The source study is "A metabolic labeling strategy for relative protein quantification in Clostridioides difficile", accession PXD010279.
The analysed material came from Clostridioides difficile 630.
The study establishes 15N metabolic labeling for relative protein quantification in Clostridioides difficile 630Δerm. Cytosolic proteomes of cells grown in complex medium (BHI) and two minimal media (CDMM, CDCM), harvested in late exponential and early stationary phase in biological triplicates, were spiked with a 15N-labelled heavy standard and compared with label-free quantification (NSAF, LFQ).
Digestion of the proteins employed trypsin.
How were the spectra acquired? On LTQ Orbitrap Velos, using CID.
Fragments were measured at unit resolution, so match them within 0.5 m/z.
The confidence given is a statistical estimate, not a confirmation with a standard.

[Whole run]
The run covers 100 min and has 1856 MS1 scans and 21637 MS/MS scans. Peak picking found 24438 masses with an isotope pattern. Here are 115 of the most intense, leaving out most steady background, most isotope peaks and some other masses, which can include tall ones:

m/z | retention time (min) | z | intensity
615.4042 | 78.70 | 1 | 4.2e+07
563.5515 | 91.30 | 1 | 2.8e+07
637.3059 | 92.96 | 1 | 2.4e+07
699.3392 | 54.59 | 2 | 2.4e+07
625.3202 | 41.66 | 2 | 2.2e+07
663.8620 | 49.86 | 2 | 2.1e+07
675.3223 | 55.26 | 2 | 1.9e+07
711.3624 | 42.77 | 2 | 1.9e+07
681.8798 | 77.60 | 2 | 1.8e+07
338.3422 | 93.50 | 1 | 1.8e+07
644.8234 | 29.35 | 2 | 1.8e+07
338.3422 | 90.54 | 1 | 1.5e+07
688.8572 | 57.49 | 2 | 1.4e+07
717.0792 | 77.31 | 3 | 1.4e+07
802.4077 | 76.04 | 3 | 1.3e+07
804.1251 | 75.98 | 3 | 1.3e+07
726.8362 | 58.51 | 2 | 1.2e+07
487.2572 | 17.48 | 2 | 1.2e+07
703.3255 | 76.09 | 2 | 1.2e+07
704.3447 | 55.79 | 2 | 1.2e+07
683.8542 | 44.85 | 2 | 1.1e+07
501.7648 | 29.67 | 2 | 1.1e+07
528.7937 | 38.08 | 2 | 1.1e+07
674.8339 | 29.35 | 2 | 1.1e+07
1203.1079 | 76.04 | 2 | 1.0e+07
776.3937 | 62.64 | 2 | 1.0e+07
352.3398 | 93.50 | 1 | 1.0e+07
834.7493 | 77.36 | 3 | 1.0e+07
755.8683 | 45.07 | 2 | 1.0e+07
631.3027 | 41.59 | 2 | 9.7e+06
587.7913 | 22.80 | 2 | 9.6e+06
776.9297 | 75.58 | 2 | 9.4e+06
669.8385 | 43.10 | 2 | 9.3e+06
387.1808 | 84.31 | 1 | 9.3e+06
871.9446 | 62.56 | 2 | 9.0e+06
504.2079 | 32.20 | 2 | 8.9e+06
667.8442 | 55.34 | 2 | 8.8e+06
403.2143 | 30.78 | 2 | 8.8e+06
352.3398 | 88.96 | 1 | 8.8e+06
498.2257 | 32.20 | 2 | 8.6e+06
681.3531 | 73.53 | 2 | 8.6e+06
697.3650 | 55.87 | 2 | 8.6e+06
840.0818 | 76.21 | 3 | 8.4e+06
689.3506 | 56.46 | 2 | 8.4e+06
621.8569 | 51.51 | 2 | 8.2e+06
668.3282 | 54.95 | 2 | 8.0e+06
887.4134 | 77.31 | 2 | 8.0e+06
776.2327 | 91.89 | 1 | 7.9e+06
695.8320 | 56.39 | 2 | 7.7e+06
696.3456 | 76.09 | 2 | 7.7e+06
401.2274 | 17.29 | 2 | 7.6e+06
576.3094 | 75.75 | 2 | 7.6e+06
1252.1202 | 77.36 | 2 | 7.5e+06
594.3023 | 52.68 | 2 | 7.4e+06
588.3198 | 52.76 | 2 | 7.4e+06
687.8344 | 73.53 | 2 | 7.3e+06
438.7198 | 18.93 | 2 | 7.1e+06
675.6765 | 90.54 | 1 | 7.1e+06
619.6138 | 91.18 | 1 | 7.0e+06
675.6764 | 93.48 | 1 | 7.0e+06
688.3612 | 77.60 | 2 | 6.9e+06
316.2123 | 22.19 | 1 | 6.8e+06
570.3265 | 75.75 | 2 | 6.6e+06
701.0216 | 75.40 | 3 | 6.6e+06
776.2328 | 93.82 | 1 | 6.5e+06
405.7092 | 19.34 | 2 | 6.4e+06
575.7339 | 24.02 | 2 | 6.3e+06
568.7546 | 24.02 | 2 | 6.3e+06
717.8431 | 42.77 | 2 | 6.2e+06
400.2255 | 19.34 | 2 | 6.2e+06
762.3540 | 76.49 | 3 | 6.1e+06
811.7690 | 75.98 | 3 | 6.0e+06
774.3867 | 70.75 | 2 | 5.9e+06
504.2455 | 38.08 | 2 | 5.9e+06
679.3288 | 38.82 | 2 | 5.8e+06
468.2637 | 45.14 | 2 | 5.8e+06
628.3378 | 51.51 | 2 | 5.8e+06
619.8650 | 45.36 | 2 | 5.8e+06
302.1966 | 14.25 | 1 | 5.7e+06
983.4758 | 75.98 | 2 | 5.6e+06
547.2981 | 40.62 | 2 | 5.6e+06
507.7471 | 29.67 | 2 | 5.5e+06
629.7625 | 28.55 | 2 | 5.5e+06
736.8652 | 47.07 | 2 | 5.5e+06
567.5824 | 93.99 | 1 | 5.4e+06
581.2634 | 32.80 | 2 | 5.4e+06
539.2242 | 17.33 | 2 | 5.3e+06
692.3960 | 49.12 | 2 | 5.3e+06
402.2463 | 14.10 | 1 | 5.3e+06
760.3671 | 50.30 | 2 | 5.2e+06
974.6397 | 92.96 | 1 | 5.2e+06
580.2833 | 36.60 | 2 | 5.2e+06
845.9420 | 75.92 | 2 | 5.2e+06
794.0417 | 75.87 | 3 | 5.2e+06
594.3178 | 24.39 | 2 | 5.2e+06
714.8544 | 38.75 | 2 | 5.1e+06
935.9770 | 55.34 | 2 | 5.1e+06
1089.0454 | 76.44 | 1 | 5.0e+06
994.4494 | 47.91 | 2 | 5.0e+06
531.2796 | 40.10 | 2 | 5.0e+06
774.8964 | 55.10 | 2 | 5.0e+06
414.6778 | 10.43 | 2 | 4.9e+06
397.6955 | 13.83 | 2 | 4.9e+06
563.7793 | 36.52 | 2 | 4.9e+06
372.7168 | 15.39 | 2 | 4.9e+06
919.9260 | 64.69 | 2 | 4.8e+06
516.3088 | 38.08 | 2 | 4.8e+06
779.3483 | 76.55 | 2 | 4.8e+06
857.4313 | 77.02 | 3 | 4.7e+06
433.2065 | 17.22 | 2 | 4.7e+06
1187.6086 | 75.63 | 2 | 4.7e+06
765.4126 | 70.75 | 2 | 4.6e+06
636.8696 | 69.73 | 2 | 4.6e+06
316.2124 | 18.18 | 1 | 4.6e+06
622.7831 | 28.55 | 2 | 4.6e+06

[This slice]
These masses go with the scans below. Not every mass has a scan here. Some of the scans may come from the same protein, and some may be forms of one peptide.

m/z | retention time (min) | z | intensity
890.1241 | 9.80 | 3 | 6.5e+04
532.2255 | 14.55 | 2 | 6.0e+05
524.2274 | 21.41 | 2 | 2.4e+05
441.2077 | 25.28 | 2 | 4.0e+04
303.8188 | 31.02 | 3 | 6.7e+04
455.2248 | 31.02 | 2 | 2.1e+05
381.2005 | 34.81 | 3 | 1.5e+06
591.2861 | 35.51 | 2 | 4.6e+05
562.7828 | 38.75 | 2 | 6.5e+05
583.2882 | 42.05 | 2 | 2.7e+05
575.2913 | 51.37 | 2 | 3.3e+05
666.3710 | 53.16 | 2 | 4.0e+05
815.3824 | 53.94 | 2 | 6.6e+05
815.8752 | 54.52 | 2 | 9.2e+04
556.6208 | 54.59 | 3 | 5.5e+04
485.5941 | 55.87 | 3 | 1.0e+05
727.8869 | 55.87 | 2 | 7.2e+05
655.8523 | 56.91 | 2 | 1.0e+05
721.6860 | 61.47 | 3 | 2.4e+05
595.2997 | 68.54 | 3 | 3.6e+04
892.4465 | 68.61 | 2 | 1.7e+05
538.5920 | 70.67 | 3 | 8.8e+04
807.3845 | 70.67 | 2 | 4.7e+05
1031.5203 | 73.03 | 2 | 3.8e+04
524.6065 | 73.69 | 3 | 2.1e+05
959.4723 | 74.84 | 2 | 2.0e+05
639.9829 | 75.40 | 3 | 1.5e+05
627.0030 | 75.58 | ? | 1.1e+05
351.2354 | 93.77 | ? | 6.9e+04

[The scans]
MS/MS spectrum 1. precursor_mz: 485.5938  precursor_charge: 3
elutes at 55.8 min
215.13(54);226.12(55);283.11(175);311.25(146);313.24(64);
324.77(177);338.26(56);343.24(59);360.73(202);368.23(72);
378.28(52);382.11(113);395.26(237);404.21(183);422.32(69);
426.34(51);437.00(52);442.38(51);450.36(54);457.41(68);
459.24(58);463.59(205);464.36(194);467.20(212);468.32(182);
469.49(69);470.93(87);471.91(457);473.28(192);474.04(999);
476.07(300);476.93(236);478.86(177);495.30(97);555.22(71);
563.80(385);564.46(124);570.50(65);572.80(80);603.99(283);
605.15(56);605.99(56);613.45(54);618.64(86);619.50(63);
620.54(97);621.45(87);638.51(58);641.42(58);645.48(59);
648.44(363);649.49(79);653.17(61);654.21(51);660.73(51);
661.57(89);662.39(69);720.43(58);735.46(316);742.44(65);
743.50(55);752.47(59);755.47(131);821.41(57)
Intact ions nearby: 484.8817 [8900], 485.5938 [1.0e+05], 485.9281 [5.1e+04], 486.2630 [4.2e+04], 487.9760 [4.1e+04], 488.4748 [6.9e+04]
Matched peaks:
  648.44 y5
  324.77 y5^2+
  735.46 y6 +S
  368.23 y6^2+
  311.25 b2 +FY
  382.11 b3 +A
  495.30 b4 +L
  720.43 b6 +PQ
  360.73 b6^2+
  404.21 b7^2+ +S
  471.91 y8-18^2+
  395.26 b7-18^2+
  283.11 a2
  649.49 y5 iso1
Shortlist:
#1 FYALPQSPQLYK (very strong, 98%)

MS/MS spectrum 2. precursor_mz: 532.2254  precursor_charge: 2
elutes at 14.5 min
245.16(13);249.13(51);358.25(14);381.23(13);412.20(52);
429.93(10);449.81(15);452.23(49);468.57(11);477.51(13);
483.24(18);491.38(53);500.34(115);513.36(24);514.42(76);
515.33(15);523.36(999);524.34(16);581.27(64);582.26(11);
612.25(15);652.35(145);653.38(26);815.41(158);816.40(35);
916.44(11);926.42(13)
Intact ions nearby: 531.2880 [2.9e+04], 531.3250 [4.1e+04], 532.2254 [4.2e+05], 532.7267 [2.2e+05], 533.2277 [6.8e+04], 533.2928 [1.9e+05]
Matched peaks:
  381.23 y3 +M[+15.9949]SK
  452.23 y4 +A
  581.27 y5 +E
  652.35 y6 +A
  815.41 y7 +Y
  249.13 b2 +M[+15.9949]T
  412.20 b3 +Y
  483.24 b4 +A
  612.25 b5 +E
  523.36 parent-18^2+
  582.26 y5 iso1
  653.38 y6 iso1
  816.40 y7 iso1
Shortlist:
#1 M[+15.9949]TYAEAM[+15.9949]SK (very strong, 99%)

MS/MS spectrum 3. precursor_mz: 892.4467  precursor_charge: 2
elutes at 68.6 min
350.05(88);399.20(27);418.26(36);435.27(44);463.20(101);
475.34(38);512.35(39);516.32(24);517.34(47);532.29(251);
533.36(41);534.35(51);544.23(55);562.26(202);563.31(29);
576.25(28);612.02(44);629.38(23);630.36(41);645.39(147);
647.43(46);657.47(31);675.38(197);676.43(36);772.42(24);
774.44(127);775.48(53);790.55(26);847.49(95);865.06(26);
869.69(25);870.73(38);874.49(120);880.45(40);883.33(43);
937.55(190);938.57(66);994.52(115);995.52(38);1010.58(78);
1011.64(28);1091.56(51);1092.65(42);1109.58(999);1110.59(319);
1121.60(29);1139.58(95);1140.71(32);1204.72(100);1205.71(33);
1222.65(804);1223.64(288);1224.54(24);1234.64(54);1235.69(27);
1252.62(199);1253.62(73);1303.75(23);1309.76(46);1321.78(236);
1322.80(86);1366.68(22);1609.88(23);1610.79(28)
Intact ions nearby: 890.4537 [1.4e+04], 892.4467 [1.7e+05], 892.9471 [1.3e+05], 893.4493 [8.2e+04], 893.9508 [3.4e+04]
Matched peaks:
  418.26 y4
  475.34 y5 +G
  532.29 y6 +G
  645.39 y7 +I
  774.44 y8 +E
  937.55 y9 +Y
  994.52 y10 +G
  1109.58 y11 +N[+0.9840]
  1222.65 y12 +L
  612.02 y12^2+
  1321.78 y13 +V
  350.05 b3 +AYD
  463.20 b4 +I
  562.26 b5 +V
  675.38 b6 +L
  790.55 b7 +N[+0.9840]
  847.49 b8 +G
  1010.58 b9 +Y
  1139.58 b10 +E
  1252.62 b11 +I
  1309.76 b12 +G
  1366.68 b13 +G
  1609.88 b16 +GSV
  1091.56 y11-18
  1204.72 y12-18
  1303.75 y13-18
  544.23 b5-18
  657.47 b6-18
  772.42 b7-18
  1121.60 b10-18
  1234.64 b11-18
  435.27 a4
  534.35 a5
  647.43 a6
  533.36 y6 iso1
  563.31 b5 iso1
  676.43 b6 iso1
  938.57 y9 iso1
  995.52 y10 iso1
  1011.64 b9 iso1
  1092.65 y11-18 iso1
  1110.59 y11 iso1
  1140.71 b10 iso1
  1205.71 y12-18 iso1
  1223.64 y12 iso1
  1253.62 b11 iso1
  1322.80 y13 iso1
  1610.79 b16 iso1
Shortlist:
#1 AYDIVLN[+0.9840]GYEIGGGSVR (very strong, 99%)

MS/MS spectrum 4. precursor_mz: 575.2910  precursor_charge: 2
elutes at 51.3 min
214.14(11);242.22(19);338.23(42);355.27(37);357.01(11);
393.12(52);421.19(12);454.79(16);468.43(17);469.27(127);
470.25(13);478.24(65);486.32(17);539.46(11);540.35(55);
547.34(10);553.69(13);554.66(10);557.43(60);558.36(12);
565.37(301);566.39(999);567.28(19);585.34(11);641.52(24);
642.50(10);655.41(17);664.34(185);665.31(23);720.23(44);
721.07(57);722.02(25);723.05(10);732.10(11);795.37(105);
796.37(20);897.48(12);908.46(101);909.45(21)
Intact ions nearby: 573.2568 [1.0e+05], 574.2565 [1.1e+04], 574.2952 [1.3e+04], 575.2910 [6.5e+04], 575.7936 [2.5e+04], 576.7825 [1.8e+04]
Matched peaks:
  421.19 y3 +MDR
  478.24 y4 +G
  565.37 y5 +S
  664.34 y6 +V
  795.37 y7 +M
  908.46 y8 +L
  355.27 b3 +QLL
  585.34 b5 +MV
  338.23 b3-17
  469.27 b4-17
  557.43 a5
  566.39 parent-18^2+
  470.25 b4-17 iso1
  665.31 y6 iso1
  796.37 y7 iso1
  909.45 y8 iso1
Shortlist:
#1 QLLMVSGMDR (very strong, 99%)

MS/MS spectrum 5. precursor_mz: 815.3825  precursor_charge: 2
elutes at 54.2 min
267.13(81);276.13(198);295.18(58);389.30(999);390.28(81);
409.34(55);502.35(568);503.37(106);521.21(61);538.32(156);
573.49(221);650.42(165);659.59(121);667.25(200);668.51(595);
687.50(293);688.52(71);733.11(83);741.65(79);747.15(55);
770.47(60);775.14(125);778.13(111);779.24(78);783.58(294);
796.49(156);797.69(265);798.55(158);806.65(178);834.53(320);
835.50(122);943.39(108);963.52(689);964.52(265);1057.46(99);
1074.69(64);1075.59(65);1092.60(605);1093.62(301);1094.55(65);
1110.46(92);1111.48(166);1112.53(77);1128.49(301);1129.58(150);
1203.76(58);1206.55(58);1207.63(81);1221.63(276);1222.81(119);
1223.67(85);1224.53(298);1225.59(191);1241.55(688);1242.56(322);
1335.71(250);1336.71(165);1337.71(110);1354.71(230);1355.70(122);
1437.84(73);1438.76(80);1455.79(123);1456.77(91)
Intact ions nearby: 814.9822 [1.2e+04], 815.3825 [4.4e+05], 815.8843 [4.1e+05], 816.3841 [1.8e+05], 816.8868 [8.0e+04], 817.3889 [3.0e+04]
Matched peaks:
  276.13 y2 +TR
  389.30 y3 +L
  502.35 y4 +I
  573.49 y5 +A
  687.50 y6 +N
  834.53 y7 +M[+15.9949]
  963.52 y8 +E
  1092.60 y9 +E
  1221.63 y10 +E
  1335.71 y11 +N
  668.51 y11^2+
  295.18 b2 +FF
  409.34 b3 +N
  538.32 b4 +E
  667.25 b5 +E
  796.49 b6 +E
  943.39 b7 +M[+15.9949]
  1057.46 b8 +N
  1128.49 b9 +A
  1241.55 b10 +I
  1354.71 b11 +L
  1455.79 b12 +T
  1074.69 y9-18
  1075.59 y9-17
  1203.76 y10-18
  521.21 b4-17
  650.42 b5-17
  1110.46 b9-18
  1111.48 b9-17
  1224.53 b10-17
  1437.84 b12-18
  1438.76 b12-17
  267.13 a2
  806.65 parent-18^2+
  390.28 y3 iso1
  503.37 y4 iso1
  688.52 y6 iso1
  835.50 y7 iso1
  964.52 y8 iso1
  1093.62 y9 iso1
  1112.53 b9-17 iso1
  1129.58 b9 iso1
  1222.81 y10 iso1
  1225.59 b10-17 iso1
  1242.56 b10 iso1
  1336.71 y11 iso1
  1355.70 b11 iso1
  1456.77 b12 iso1
Shortlist:
#1 FFNEEEM[+15.9949]NAILTR (very strong, 99%)

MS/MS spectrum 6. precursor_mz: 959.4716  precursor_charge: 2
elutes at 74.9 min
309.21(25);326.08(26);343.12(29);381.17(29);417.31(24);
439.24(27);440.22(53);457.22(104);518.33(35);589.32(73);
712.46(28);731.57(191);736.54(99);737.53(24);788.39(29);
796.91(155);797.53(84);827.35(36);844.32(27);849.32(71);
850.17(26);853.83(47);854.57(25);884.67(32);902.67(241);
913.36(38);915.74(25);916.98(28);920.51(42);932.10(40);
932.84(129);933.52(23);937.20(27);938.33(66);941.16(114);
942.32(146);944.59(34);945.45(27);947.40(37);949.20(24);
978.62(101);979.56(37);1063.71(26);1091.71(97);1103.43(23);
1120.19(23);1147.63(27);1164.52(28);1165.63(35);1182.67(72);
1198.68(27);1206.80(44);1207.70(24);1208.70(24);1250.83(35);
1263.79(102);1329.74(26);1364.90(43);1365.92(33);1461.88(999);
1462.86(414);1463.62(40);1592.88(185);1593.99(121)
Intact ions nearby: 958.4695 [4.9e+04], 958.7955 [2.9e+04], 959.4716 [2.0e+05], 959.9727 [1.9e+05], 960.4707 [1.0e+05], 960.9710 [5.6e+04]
Matched peaks:
  417.31 y3 +ELR
  518.33 y4 +T
  589.32 y5 +A
  736.54 y6 +F
  978.62 y8 +EI
  1091.71 y9 +I
  1206.80 y10 +D
  1263.79 y11 +G
  1364.90 y12 +T
  1461.88 y13 +P
  731.57 y13^2+
  1592.88 y14 +M
  796.91 y14^2+
  902.67 y16^2+ +PN
  457.22 b4
  712.46 b7 +PTG
  827.35 b8 +D
  1182.67 b11 +IEI
  1329.74 b12 +F
  309.21 b3-17
  439.24 b4-18
  440.22 b4-17
  1165.63 b11-17
  737.53 y6 iso1
  979.56 y8 iso1
  1207.70 y10 iso1
  1365.92 y12 iso1
  1462.86 y13 iso1
  1593.99 y14 iso1
Shortlist:
#1 NPNMPTGDIEIFATELR (very strong, 99%)

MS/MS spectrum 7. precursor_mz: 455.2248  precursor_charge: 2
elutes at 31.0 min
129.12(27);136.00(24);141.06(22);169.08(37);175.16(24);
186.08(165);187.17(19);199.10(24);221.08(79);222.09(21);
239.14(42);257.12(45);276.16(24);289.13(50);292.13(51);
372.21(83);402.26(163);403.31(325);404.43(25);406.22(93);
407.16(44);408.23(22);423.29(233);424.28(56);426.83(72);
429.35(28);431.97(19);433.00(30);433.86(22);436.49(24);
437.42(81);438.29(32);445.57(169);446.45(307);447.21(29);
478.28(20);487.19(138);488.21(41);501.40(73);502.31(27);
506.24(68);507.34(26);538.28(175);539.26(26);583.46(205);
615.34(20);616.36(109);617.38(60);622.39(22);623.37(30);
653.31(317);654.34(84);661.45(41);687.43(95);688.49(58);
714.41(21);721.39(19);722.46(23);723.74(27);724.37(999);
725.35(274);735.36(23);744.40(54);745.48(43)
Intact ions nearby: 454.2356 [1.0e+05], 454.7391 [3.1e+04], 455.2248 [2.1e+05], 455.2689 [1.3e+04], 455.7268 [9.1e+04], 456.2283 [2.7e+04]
Matched peaks:
  175.16 y1 +R
  276.16 y2 +T
  423.29 y3 +F
  538.28 y4 +D
  653.31 y5 +D
  724.37 y6 +A
  186.08 b2 +GK
  257.12 b3 +A
  372.21 b4 +D
  487.19 b5 +D
  735.36 b7 +FT
  406.22 y3-17
  169.08 b2-17
  239.14 b3-18
  616.36 b6-18
  446.45 parent-18^2+
  424.28 y3 iso1
  488.21 b5 iso1
  539.26 y4 iso1
  654.34 y5 iso1
  725.35 y6 iso1
Shortlist:
#1 GKADDFTR (very strong, 99%)

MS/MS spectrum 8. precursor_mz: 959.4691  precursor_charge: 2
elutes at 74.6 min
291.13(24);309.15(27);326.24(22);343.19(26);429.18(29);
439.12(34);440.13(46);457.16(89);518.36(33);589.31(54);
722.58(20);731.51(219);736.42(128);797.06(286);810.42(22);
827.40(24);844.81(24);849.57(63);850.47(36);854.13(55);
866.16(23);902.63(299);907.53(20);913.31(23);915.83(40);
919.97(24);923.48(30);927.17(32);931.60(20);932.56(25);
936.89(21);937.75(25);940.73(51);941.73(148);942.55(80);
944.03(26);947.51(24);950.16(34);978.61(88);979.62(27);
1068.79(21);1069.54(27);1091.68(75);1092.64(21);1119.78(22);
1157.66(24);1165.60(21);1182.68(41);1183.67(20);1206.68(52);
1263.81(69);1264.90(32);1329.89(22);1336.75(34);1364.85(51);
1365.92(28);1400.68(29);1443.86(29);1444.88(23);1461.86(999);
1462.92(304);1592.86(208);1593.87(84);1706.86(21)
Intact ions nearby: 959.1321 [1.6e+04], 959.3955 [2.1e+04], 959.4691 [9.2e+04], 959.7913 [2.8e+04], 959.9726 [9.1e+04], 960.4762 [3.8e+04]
The same precursor as scan 6 and at about the same time. Shared peaks include scan 6's y10, y11, y12, y13, y13^2+, y14, y14^2+ and y16^2+.
Matched peaks:
  518.36 y4
  589.31 y5 +A
  736.42 y6 +F
  849.57 y7 +I
  978.61 y8 +E
  1091.68 y9 +I
  1206.68 y10 +D
  1263.81 y11 +G
  1364.85 y12 +T
  1461.86 y13 +P
  731.51 y13^2+
  1592.86 y14 +M
  797.06 y14^2+
  1706.86 y15 +N
  854.13 y15^2+
  902.63 y16^2+ +P
  326.24 b3 +NPN
  457.16 b4 +M
  827.40 b8
  1069.54 b10 +IE
  1182.68 b11 +I
  1400.68 b13 +FA
  1443.86 y13-18
  309.15 b3-17
  439.12 b4-18
  440.13 b4-17
  810.42 b8-17
  923.48 b9-17
  1165.60 b11-17
  429.18 a4
  850.47 y7 iso1
  979.62 y8 iso1
  1092.64 y9 iso1
  1183.67 b11 iso1
  1264.90 y11 iso1
  1365.92 y12 iso1
  1462.92 y13 iso1
  1593.87 y14 iso1
Shortlist:
#1 NPNMPTGDIEIFATELR (very strong, 99%)

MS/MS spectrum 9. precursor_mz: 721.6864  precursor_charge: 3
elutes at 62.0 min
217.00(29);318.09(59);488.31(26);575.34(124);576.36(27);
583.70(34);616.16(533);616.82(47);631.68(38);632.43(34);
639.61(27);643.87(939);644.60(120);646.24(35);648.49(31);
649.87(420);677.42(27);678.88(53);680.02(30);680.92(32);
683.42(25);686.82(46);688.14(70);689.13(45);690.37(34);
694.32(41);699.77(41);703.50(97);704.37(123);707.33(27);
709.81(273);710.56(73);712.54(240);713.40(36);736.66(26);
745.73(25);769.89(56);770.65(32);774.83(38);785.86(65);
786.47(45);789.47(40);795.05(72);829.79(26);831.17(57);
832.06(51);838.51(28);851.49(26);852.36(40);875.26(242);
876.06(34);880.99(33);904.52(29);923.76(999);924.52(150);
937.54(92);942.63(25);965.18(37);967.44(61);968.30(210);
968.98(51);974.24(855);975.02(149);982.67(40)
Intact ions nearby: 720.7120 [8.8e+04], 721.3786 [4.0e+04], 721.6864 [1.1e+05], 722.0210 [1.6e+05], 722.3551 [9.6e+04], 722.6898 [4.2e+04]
Matched peaks:
  488.31 y4
  575.34 y5 +S
  789.47 y7 +DV
  904.52 y8 +D
  769.89 y13^2+
  875.26 y15^2+ +PI
  923.76 y16^2+ +P
  616.16 y16^3+
  974.24 y17^2+ +T
  649.87 y17^3+
  217.00 b2 +SE
  318.09 b3 +T
  795.05 b14^2+
  838.51 b15^2+ +S
  643.87 y17-18^3+
  576.36 y5 iso1
Shortlist:
#1 SETPPIYIKDDDDVSEALR (very strong, 99%)

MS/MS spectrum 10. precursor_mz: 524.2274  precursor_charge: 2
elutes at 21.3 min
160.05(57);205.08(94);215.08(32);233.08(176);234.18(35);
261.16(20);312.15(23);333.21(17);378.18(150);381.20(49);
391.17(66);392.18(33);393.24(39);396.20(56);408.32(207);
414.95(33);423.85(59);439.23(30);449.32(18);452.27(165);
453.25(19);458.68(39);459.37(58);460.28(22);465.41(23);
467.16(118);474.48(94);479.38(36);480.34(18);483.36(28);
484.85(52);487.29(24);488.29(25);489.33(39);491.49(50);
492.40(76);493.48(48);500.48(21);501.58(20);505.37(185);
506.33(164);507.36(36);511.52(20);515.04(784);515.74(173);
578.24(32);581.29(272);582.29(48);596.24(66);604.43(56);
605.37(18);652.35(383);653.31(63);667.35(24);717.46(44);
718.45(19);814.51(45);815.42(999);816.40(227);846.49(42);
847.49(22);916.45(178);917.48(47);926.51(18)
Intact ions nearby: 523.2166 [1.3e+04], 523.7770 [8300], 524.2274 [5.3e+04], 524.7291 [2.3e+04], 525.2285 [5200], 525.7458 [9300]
Against scan 2, the neutral mass is about 16.00 Da lighter. The peaks in common include scan 2's y3, y4, y5, y6 and y7. Moved by the same mass: that scan's b2 to 233.08, b3 to 396.20, b4 to 467.16, b5 to 596.24.
Matched peaks:
  234.18 y2 +SK
  381.20 y3 +M[+15.9949]
  452.27 y4 +A
  581.29 y5 +E
  652.35 y6 +A
  815.42 y7 +Y
  408.32 y7^2+
  916.45 y8 +T
  233.08 b2 +MT
  396.20 b3 +Y
  467.16 b4 +A
  596.24 b5 +E
  667.35 b6 +A
  215.08 b2-18
  378.18 b3-18
  449.32 b4-18
  578.24 b5-18
  205.08 a2
  439.23 a4
  515.04 parent-18^2+
  453.25 y4 iso1
  582.29 y5 iso1
  653.31 y6 iso1
  816.40 y7 iso1
  917.48 y8 iso1
Shortlist:
#1 MTYAEAM[+15.9949]SK (very strong, 99%)

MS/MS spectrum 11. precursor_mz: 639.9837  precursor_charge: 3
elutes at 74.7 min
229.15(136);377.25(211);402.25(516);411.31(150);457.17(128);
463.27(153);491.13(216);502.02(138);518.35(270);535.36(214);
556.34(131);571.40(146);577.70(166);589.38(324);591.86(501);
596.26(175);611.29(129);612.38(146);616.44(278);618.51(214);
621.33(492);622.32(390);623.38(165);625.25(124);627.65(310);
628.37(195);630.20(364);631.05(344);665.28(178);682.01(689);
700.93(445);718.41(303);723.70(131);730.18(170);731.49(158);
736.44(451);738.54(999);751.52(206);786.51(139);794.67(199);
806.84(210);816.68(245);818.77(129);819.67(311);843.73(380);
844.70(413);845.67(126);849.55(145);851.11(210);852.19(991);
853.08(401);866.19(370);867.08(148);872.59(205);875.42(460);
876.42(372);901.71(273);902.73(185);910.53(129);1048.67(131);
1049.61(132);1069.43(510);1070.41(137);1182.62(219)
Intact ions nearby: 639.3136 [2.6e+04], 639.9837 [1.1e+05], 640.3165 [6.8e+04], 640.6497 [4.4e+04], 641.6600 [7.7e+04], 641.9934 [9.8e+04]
The same neutral mass as scan 6, at another charge and at about the same time. Recurring here: scan 6's b4, b11, y4, y5, y6 and y13^2+.
Matched peaks:
  518.35 y4
  589.38 y5 +A
  736.44 y6 +F
  849.55 y7 +I
  731.49 y13^2+
  457.17 b4
  1069.43 b10
  535.36 b10^2+
  1182.62 b11 +I
  591.86 b11^2+
  665.28 b12^2+ +F
  700.93 b13^2+ +A
  751.52 b14^2+ +T
  872.59 b16^2+ +EL
  571.40 y5-18
  1070.41 b10 iso1
Shortlist:
#1 NPNMPTGDIEIFATELR (strong, 90%)

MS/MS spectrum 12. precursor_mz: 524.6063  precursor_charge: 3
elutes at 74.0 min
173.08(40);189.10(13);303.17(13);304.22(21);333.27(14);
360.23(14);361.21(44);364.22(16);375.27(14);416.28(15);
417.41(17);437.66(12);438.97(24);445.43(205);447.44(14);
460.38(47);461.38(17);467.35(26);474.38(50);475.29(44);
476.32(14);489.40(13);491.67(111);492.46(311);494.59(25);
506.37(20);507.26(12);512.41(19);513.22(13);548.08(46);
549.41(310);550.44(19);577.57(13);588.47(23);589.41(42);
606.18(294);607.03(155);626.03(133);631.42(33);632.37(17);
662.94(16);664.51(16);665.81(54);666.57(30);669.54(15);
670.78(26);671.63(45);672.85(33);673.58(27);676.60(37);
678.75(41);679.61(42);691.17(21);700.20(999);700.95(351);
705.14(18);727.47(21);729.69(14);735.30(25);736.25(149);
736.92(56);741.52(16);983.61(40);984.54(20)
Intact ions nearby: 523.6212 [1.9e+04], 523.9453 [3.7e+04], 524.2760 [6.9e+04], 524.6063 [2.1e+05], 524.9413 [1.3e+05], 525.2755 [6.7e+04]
Matched peaks:
  626.03 y12^2+
  676.60 y13^2+ +T
  589.41 y5-18
  445.43 y13-18^3+
Shortlist:
#1 YGTPPHAGLAFGLDR (very weak, 30%)

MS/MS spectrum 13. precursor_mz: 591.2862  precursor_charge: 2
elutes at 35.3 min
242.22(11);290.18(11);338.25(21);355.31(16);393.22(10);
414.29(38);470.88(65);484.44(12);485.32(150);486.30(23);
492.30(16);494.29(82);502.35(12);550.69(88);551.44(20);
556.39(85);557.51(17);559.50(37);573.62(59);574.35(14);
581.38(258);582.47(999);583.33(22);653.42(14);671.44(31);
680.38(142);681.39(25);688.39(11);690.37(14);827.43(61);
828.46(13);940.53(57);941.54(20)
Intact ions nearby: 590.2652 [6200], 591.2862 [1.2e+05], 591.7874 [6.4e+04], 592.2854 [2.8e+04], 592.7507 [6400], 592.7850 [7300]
Compared with scan 4, the neutral mass is about 31.99 Da heavier. Shared peaks include scan 4's b3. Moved by the same mass: scan 4's y7 to 827.43, y8 to 940.53.
Matched peaks:
  290.18 y2 +DR
  494.29 y4 +GM[+15.9949]
  581.38 y5 +S
  680.38 y6 +V
  827.43 y7 +M[+15.9949]
  414.29 y7^2+
  940.53 y8 +L
  470.88 y8^2+
  242.22 b2 +QL
  355.31 b3 +L
  502.35 b4 +M[+15.9949]
  688.39 b6 +VS
  338.25 b3-17
  485.32 b4-17
  671.44 b6-17
  582.47 parent-18^2+
  486.30 b4-17 iso1
  681.39 y6 iso1
  828.46 y7 iso1
  941.54 y8 iso1
Shortlist:
#1 QLLM[+15.9949]VSGM[+15.9949]DR (very strong, 99%)

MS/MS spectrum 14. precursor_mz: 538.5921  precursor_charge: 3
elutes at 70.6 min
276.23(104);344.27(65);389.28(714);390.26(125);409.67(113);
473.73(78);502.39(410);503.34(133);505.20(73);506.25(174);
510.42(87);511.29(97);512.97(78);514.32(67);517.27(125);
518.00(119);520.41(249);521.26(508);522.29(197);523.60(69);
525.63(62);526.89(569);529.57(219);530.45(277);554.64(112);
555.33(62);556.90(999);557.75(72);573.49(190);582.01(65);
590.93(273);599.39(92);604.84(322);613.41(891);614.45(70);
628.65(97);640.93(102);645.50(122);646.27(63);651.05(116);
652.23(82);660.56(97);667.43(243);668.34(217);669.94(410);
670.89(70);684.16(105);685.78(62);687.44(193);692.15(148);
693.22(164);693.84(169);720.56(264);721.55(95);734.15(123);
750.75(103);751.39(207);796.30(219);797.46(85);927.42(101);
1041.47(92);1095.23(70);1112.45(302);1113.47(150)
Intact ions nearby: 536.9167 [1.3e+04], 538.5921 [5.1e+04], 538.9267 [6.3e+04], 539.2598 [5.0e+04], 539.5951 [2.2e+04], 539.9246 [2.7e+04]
Relative to scan 5, the neutral mass is about 16.00 Da lighter. The peaks in common include scan 5's b5, b6, y2, y3, y4, y5 and y6. Shifted by that mass, divided by the ion's charge: that scan's b7 to 927.42, b8 to 1041.47, b9 to 1112.45, y11^2+ to 660.56.
Matched peaks:
  276.23 y2 +TR
  389.28 y3 +L
  502.39 y4 +I
  573.49 y5 +A
  687.44 y6 +N
  344.27 y6^2+
  409.67 y7^2+ +M
  660.56 y11^2+
  734.15 y12^2+ +F
  667.43 b5
  796.30 b6 +E
  927.42 b7 +M
  1041.47 b8 +N
  521.26 b8^2+
  1112.45 b9 +A
  556.90 b9^2+
  613.41 b10^2+ +I
  669.94 b11^2+ +L
  720.56 b12^2+ +T
  555.33 y5-18
  390.26 y3 iso1
  503.34 y4 iso1
  797.46 b6 iso1
  1113.47 b9 iso1
Shortlist:
#1 FFNEEEMNAILTR (very strong, 99%)

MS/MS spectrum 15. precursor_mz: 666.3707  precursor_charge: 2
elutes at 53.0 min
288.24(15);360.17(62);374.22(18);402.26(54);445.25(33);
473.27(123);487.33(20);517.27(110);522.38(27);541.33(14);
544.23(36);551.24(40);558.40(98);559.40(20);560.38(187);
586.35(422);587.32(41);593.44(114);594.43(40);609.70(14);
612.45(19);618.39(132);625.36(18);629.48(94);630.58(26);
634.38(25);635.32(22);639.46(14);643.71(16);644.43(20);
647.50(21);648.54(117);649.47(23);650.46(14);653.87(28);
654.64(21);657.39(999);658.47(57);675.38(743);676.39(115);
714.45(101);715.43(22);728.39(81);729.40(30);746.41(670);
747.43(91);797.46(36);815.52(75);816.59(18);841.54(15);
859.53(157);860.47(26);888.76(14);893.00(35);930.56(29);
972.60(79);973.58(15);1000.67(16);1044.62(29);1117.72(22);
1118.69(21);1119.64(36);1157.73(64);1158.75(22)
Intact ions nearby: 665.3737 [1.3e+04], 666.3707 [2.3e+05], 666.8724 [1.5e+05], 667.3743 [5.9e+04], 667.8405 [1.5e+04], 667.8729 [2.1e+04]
Matched peaks:
  288.24 y2 +IR
  402.26 y3 +N
  517.27 y4 +D
  618.39 y5 +T
  675.38 y6 +G
  746.41 y7 +A
  859.53 y8 +L
  972.60 y9 +L
  1119.64 y10 +M[+15.9949]
  560.38 y10^2+
  360.17 b3 +LVM[+15.9949]
  473.27 b4 +L
  586.35 b5 +L
  714.45 b7 +AG
  815.52 b8 +T
  930.56 b9 +D
  1044.62 b10 +N
  1157.73 b11 +I
  728.39 y7-18
  639.46 b6-18
  797.46 b8-18
  445.25 a4
  558.40 a5
  629.48 a6
  587.32 b5 iso1
  676.39 y6 iso1
  715.43 b7 iso1
  747.43 y7 iso1
  816.59 b8 iso1
  860.47 y8 iso1
  973.58 y9 iso1
  1158.75 b11 iso1
Shortlist:
#1 LVM[+15.9949]LLAGTDNIR (very strong, 99%)

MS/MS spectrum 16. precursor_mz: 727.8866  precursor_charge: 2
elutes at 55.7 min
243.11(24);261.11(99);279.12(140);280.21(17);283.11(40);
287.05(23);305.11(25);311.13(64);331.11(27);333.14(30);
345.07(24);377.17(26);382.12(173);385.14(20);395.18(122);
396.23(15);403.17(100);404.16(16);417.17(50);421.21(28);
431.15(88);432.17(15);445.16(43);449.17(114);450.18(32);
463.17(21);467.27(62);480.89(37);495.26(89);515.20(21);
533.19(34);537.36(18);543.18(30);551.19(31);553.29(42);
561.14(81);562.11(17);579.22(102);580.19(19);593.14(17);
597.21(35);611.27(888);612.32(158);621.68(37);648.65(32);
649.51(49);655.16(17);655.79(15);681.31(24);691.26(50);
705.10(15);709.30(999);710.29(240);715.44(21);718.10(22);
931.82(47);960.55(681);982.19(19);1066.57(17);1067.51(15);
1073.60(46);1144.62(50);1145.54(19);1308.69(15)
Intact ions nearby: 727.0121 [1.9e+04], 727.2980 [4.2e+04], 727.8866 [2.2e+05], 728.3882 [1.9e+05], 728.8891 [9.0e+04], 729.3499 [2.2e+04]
Same neutral mass as scan 1, in a different charge state and at about the same time. The peaks in common include scan 1's b2, b3 and b4.
Matched peaks:
  551.19 y4
  960.55 y8
  480.89 y8^2+
  1073.60 y9 +L
  1144.62 y10 +A
  311.13 b2 +FY
  382.12 b3 +A
  495.26 b4 +L
  1308.69 b11
  283.11 a2
  467.27 a4
Shortlist:
#1 FYALPQSPQLYK (very strong, 99%)

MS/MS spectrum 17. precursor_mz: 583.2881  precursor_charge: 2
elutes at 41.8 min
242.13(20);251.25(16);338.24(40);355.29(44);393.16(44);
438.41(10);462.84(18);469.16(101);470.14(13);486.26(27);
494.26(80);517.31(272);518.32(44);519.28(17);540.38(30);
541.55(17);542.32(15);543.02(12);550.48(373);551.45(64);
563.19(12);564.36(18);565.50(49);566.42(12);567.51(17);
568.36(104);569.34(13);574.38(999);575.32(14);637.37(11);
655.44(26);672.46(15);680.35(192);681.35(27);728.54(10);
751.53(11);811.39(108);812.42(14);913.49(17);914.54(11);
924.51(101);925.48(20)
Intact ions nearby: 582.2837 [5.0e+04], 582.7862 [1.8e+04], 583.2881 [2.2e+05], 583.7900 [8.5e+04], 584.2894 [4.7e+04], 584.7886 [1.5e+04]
Compared with scan 13, the neutral mass is about 16.00 Da lighter. Shared peaks include scan 13's b3, y4 and y6. Shifted by that mass: scan 13's b4 to 486.26, y7 to 811.39, y8 to 924.51.
Matched peaks:
  494.26 y4
  680.35 y6 +VS
  811.39 y7 +M
  924.51 y8 +L
  355.29 b3 +QLL
  486.26 b4 +M
  338.24 b3-17
  469.16 b4-17
  568.36 b5-17
  655.44 b6-17
  574.38 parent-18^2+
  470.14 b4-17 iso1
  569.34 b5-17 iso1
  681.35 y6 iso1
  812.42 y7 iso1
  925.48 y8 iso1
Shortlist:
#1 QLLMVSGM[+15.9949]DR (very strong, 99%)

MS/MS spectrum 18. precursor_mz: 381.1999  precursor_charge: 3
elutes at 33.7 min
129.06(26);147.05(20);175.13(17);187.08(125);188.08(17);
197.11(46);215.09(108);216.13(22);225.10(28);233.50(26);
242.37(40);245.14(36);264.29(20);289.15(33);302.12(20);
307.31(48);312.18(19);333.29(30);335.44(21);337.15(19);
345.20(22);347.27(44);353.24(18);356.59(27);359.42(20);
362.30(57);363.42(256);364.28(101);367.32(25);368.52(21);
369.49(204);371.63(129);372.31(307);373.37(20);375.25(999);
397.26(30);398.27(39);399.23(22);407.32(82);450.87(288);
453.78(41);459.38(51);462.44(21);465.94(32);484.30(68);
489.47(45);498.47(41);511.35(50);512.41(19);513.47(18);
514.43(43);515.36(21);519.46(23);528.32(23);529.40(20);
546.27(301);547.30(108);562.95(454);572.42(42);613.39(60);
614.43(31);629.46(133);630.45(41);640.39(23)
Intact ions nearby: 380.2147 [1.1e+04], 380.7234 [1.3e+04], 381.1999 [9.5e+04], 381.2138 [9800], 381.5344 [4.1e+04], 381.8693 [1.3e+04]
Matched peaks:
  484.30 y4
  613.39 y5 +E
  407.32 y7^2+ +SL
  450.87 y8^2+ +S
  375.25 parent-18^3+
  614.43 y5 iso1
Shortlist:
#1 QISSLEEHAK (very strong, 99%)

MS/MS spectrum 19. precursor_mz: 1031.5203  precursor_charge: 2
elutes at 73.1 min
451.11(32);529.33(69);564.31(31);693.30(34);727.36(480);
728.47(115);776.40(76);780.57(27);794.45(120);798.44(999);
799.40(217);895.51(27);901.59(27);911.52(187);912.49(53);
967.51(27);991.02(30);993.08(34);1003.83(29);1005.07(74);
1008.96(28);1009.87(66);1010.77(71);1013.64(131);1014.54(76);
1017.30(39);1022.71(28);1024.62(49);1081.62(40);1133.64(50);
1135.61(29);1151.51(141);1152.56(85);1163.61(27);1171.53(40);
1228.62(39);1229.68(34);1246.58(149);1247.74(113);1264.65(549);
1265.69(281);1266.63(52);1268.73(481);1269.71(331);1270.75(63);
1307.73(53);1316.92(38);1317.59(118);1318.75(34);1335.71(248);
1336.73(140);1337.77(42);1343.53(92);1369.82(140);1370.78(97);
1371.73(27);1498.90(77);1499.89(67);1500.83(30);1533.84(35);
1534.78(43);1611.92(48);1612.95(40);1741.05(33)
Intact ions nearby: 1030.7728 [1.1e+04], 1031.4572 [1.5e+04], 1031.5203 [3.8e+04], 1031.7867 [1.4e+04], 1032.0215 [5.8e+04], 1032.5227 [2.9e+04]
Matched peaks:
  529.33 y5
  727.36 y7 +PT
  798.44 y8 +A
  911.52 y9 +I
  1024.62 y10 +L
  1171.53 y11 +F
  1268.73 y12 +P
  1369.82 y13 +T
  1498.90 y14 +E
  1611.92 y15 +I
  1741.05 y16 +E
  451.11 b3 +FC[+71.0371]E
  564.31 b4 +I
  693.30 b5 +E
  794.45 b6 +T
  1151.51 b9 +PFL
  1264.65 b10 +I
  1335.71 b11 +A
  1533.84 b13 +PT
  776.40 b6-18
  1133.64 b9-18
  1246.58 b10-18
  1317.59 b11-18
  1307.73 a11
  1022.71 parent-18^2+
  728.47 y7 iso1
  799.40 y8 iso1
  912.49 y9 iso1
  1152.56 b9 iso1
  1247.74 b10-18 iso1
  1265.69 b10 iso1
  1269.71 y12 iso1
  1318.75 b11-18 iso1
  1336.73 b11 iso1
  1370.78 y13 iso1
  1499.89 y14 iso1
Shortlist:
#1 FC[+71.0371]EIETPFLIAPTPEGAR (very strong, 99%)

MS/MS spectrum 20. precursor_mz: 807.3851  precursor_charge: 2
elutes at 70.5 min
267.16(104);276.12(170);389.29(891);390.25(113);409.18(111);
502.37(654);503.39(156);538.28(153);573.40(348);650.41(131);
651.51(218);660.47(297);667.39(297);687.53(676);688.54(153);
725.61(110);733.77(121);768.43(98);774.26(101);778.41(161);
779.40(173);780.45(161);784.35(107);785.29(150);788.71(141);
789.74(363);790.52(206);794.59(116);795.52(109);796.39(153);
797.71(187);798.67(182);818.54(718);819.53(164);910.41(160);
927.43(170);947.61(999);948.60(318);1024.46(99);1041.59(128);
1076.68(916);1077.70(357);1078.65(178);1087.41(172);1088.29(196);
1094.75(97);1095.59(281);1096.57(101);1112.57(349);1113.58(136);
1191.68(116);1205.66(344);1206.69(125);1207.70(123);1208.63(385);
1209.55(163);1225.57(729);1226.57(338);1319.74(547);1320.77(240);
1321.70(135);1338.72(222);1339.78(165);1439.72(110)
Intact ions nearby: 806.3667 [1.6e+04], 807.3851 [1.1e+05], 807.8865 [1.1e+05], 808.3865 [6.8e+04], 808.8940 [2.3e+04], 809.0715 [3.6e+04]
Same neutral mass as scan 14, at another charge and at about the same time. Recurring here: scan 14's b8, b9, y2, y3, y4, y5, y6 and y11^2+.
Matched peaks:
  276.12 y2 +TR
  389.29 y3 +L
  502.37 y4 +I
  573.40 y5 +A
  687.53 y6 +N
  818.54 y7 +M
  947.61 y8 +E
  1076.68 y9 +E
  1205.66 y10 +E
  1319.74 y11 +N
  660.47 y11^2+
  409.18 b3 +FFN
  538.28 b4 +E
  667.39 b5 +E
  796.39 b6 +E
  927.43 b7 +M
  1041.59 b8 +N
  1112.57 b9 +A
  1225.57 b10 +I
  1338.72 b11 +L
  1439.72 b12 +T
  650.41 b5-17
  778.41 b6-18
  779.40 b6-17
  910.41 b7-17
  1024.46 b8-17
  1095.59 b9-17
  1208.63 b10-17
  267.16 a2
  768.43 a6
  390.25 y3 iso1
  503.39 y4 iso1
  688.54 y6 iso1
  819.53 y7 iso1
  948.60 y8 iso1
  1077.70 y9 iso1
  1096.57 b9-17 iso1
  1113.58 b9 iso1
  1206.69 y10 iso1
  1209.55 b10-17 iso1
  1226.57 b10 iso1
  1320.77 y11 iso1
  1339.78 b11 iso1
Shortlist:
#1 FFNEEEMNAILTR (very strong, 99%)

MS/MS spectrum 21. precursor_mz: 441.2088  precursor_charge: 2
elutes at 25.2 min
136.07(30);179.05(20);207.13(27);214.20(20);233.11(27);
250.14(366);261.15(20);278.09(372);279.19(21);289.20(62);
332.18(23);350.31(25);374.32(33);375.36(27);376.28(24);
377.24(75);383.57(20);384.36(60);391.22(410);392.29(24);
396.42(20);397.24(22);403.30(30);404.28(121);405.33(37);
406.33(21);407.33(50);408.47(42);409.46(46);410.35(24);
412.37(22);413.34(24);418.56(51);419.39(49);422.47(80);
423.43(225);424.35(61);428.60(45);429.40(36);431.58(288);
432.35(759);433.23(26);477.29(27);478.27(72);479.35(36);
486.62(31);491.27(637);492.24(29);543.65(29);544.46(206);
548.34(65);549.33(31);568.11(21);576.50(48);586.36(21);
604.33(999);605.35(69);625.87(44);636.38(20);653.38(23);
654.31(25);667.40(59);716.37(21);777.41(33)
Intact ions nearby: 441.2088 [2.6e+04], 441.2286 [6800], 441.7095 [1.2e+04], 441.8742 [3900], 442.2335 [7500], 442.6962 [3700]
Matched peaks:
  289.20 y2 +NR
  404.28 y3 +N[+0.9840]
  491.27 y4 +S
  604.33 y5 +L
  278.09 b2 +NY
  391.22 b3 +L
  478.27 b4 +S
  586.36 y5-18
  261.15 b2-17
  250.14 a2
  432.35 parent-18^2+
  136.07 Imm-Y
  392.29 b3 iso1
  405.33 y3 iso1
  492.24 y4 iso1
  605.35 y5 iso1
Shortlist:
#1 NYLSN[+0.9840]NR (strong, 85%)
#2 NYLSNN[+0.9840]R (very weak, 10%)
The peaks do not settle the modification site.

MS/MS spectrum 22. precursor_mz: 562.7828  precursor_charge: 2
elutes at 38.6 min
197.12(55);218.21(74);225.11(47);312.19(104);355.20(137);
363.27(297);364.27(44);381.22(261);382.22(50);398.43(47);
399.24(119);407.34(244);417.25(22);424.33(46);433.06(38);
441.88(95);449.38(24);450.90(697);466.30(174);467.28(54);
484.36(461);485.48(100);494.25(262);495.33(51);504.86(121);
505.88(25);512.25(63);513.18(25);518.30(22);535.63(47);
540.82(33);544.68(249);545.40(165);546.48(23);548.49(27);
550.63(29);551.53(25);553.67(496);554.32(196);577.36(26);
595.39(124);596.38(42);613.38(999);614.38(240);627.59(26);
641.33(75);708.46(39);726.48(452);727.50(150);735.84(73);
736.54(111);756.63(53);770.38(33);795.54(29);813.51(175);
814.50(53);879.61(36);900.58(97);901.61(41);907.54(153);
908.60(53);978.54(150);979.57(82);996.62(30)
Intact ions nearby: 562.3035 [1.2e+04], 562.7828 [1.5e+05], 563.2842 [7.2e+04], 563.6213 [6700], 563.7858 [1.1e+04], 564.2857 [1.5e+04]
Against scan 18, the neutral mass is about 17.03 Da lighter. Recurring here: scan 18's y4, y5, y7^2+ and y8^2+.
Matched peaks:
  218.21 y2 +AK
  355.20 y3 +H
  484.36 y4 +E
  613.38 y5 +E
  726.48 y6 +L
  813.51 y7 +S
  407.34 y7^2+
  900.58 y8 +S
  450.90 y8^2+
  225.11 b2 +[-17.0265]-QI
  312.19 b3 +S
  399.24 b4 +S
  512.25 b5 +L
  641.33 b6 +E
  770.38 b7 +E
  907.54 b8 +H
  978.54 b9 +A
  466.30 y4-18
  595.39 y5-18
  708.46 y6-18
  795.54 y7-18
  441.88 y8-18^2+
  996.62 y9-17
  381.22 b4-18
  494.25 b5-18
  197.12 a2
  553.67 parent-18^2+
  485.48 y4 iso1
  513.18 b5 iso1
  614.38 y5 iso1
  727.50 y6 iso1
  814.50 y7 iso1
  901.61 y8 iso1
  908.60 b8 iso1
  979.57 b9 iso1
Shortlist:
#1 [-17.0265]-QISSLEEHAK (very strong, 99%)

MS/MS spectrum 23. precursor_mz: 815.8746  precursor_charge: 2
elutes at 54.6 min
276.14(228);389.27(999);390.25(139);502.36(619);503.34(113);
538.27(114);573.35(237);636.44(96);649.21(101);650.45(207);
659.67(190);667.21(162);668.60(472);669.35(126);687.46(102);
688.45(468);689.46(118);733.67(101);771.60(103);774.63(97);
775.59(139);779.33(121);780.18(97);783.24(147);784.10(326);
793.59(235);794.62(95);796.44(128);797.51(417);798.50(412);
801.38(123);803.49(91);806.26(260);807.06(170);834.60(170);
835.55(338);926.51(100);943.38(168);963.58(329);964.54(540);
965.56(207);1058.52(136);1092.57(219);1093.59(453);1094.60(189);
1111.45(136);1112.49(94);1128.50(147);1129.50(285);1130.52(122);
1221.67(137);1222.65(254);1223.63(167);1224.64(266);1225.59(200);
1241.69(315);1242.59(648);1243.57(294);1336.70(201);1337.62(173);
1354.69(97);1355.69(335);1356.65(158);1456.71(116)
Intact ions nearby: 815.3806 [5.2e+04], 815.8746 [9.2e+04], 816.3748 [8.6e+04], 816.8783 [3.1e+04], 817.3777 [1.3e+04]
Relative to scan 5, the neutral mass is about 0.98 Da heavier. The peaks in common include that scan's b4, b5, b6, b7, y2, y3, y4 and y5.
Matched peaks:
  276.14 y2 +TR
  389.27 y3 +L
  502.36 y4 +I
  573.35 y5 +A
  688.45 y6 +N[+0.9840]
  835.55 y7 +M[+15.9949]
  964.54 y8 +E
  1093.59 y9 +E
  1222.65 y10 +E
  1336.70 y11 +N
  538.27 b4
  667.21 b5 +E
  796.44 b6 +E
  943.38 b7 +M[+15.9949]
  1058.52 b8 +N[+0.9840]
  1129.50 b9 +A
  1242.59 b10 +I
  1355.69 b11 +L
  1456.71 b12 +T
  779.33 b6-17
  1111.45 b9-18
  1224.64 b10-18
  390.25 y3 iso1
  503.34 y4 iso1
  689.46 y6 iso1
  965.56 y8 iso1
  1094.60 y9 iso1
  1130.52 b9 iso1
  1223.63 y10 iso1
  1225.59 b10-18 iso1
  1243.57 b10 iso1
  1356.65 b11 iso1
Shortlist:
#1 FFNEEEM[+15.9949]N[+0.9840]AILTR (strong, 95%)

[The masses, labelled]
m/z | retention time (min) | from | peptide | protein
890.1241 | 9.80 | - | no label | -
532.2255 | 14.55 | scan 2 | M[+15.9949]TYAEAM[+15.9949]SK | aspS
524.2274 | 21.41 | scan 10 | MTYAEAM[+15.9949]SK | aspS
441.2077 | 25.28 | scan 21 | NYLSN[+0.9840]NR (site uncertain) | aspS
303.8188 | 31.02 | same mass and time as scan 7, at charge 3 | GKADDFTR | aspS
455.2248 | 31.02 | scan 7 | GKADDFTR | aspS
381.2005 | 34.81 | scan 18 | QISSLEEHAK | aspS
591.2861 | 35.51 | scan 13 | QLLM[+15.9949]VSGM[+15.9949]DR | aspS
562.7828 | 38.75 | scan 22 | [-17.0265]-QISSLEEHAK | aspS
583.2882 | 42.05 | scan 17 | QLLMVSGM[+15.9949]DR | aspS
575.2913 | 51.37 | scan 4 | QLLMVSGMDR | aspS
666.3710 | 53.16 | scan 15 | LVM[+15.9949]LLAGTDNIR | aspS
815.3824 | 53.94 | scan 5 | FFNEEEM[+15.9949]NAILTR | aspS
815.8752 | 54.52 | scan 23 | FFNEEEM[+15.9949]N[+0.9840]AILTR | aspS
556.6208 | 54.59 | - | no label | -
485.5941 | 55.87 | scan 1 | FYALPQSPQLYK | aspS
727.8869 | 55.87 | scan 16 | FYALPQSPQLYK | aspS
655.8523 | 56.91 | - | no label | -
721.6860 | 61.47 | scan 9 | SETPPIYIKDDDDVSEALR | aspS
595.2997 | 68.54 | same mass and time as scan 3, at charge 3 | AYDIVLN[+0.9840]GYEIGGGSVR | aspS
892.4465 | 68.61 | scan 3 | AYDIVLN[+0.9840]GYEIGGGSVR | aspS
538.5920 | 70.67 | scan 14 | FFNEEEMNAILTR | aspS
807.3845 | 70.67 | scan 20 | FFNEEEMNAILTR | aspS
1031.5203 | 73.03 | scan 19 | FC[+71.0371]EIETPFLIAPTPEGAR | aspS
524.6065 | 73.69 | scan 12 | YGTPPHAGLAFGLDR (only a guess) | aspS, if the peptide is right
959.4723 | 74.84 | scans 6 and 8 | NPNMPTGDIEIFATELR | aspS
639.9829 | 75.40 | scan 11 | NPNMPTGDIEIFATELR | aspS
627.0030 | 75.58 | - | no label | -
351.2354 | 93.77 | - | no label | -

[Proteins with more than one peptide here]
- Scans 1, 2, 3, 4, 5, 6, 7, 8, 9, 10, 11, 13, 14, 15, 16, 17, 18, 19, 20, 21, 22 and 23: 12 peptides of Aspartate--tRNA ligase (aspS, Q183H4). These scans cover residues 90-106, 111-129, 158-182, 195-216, 279-287, 333-340, 342-351, 375-387, 479-495 and 544-555 of its 595 residues. Scan 12 may belong here too.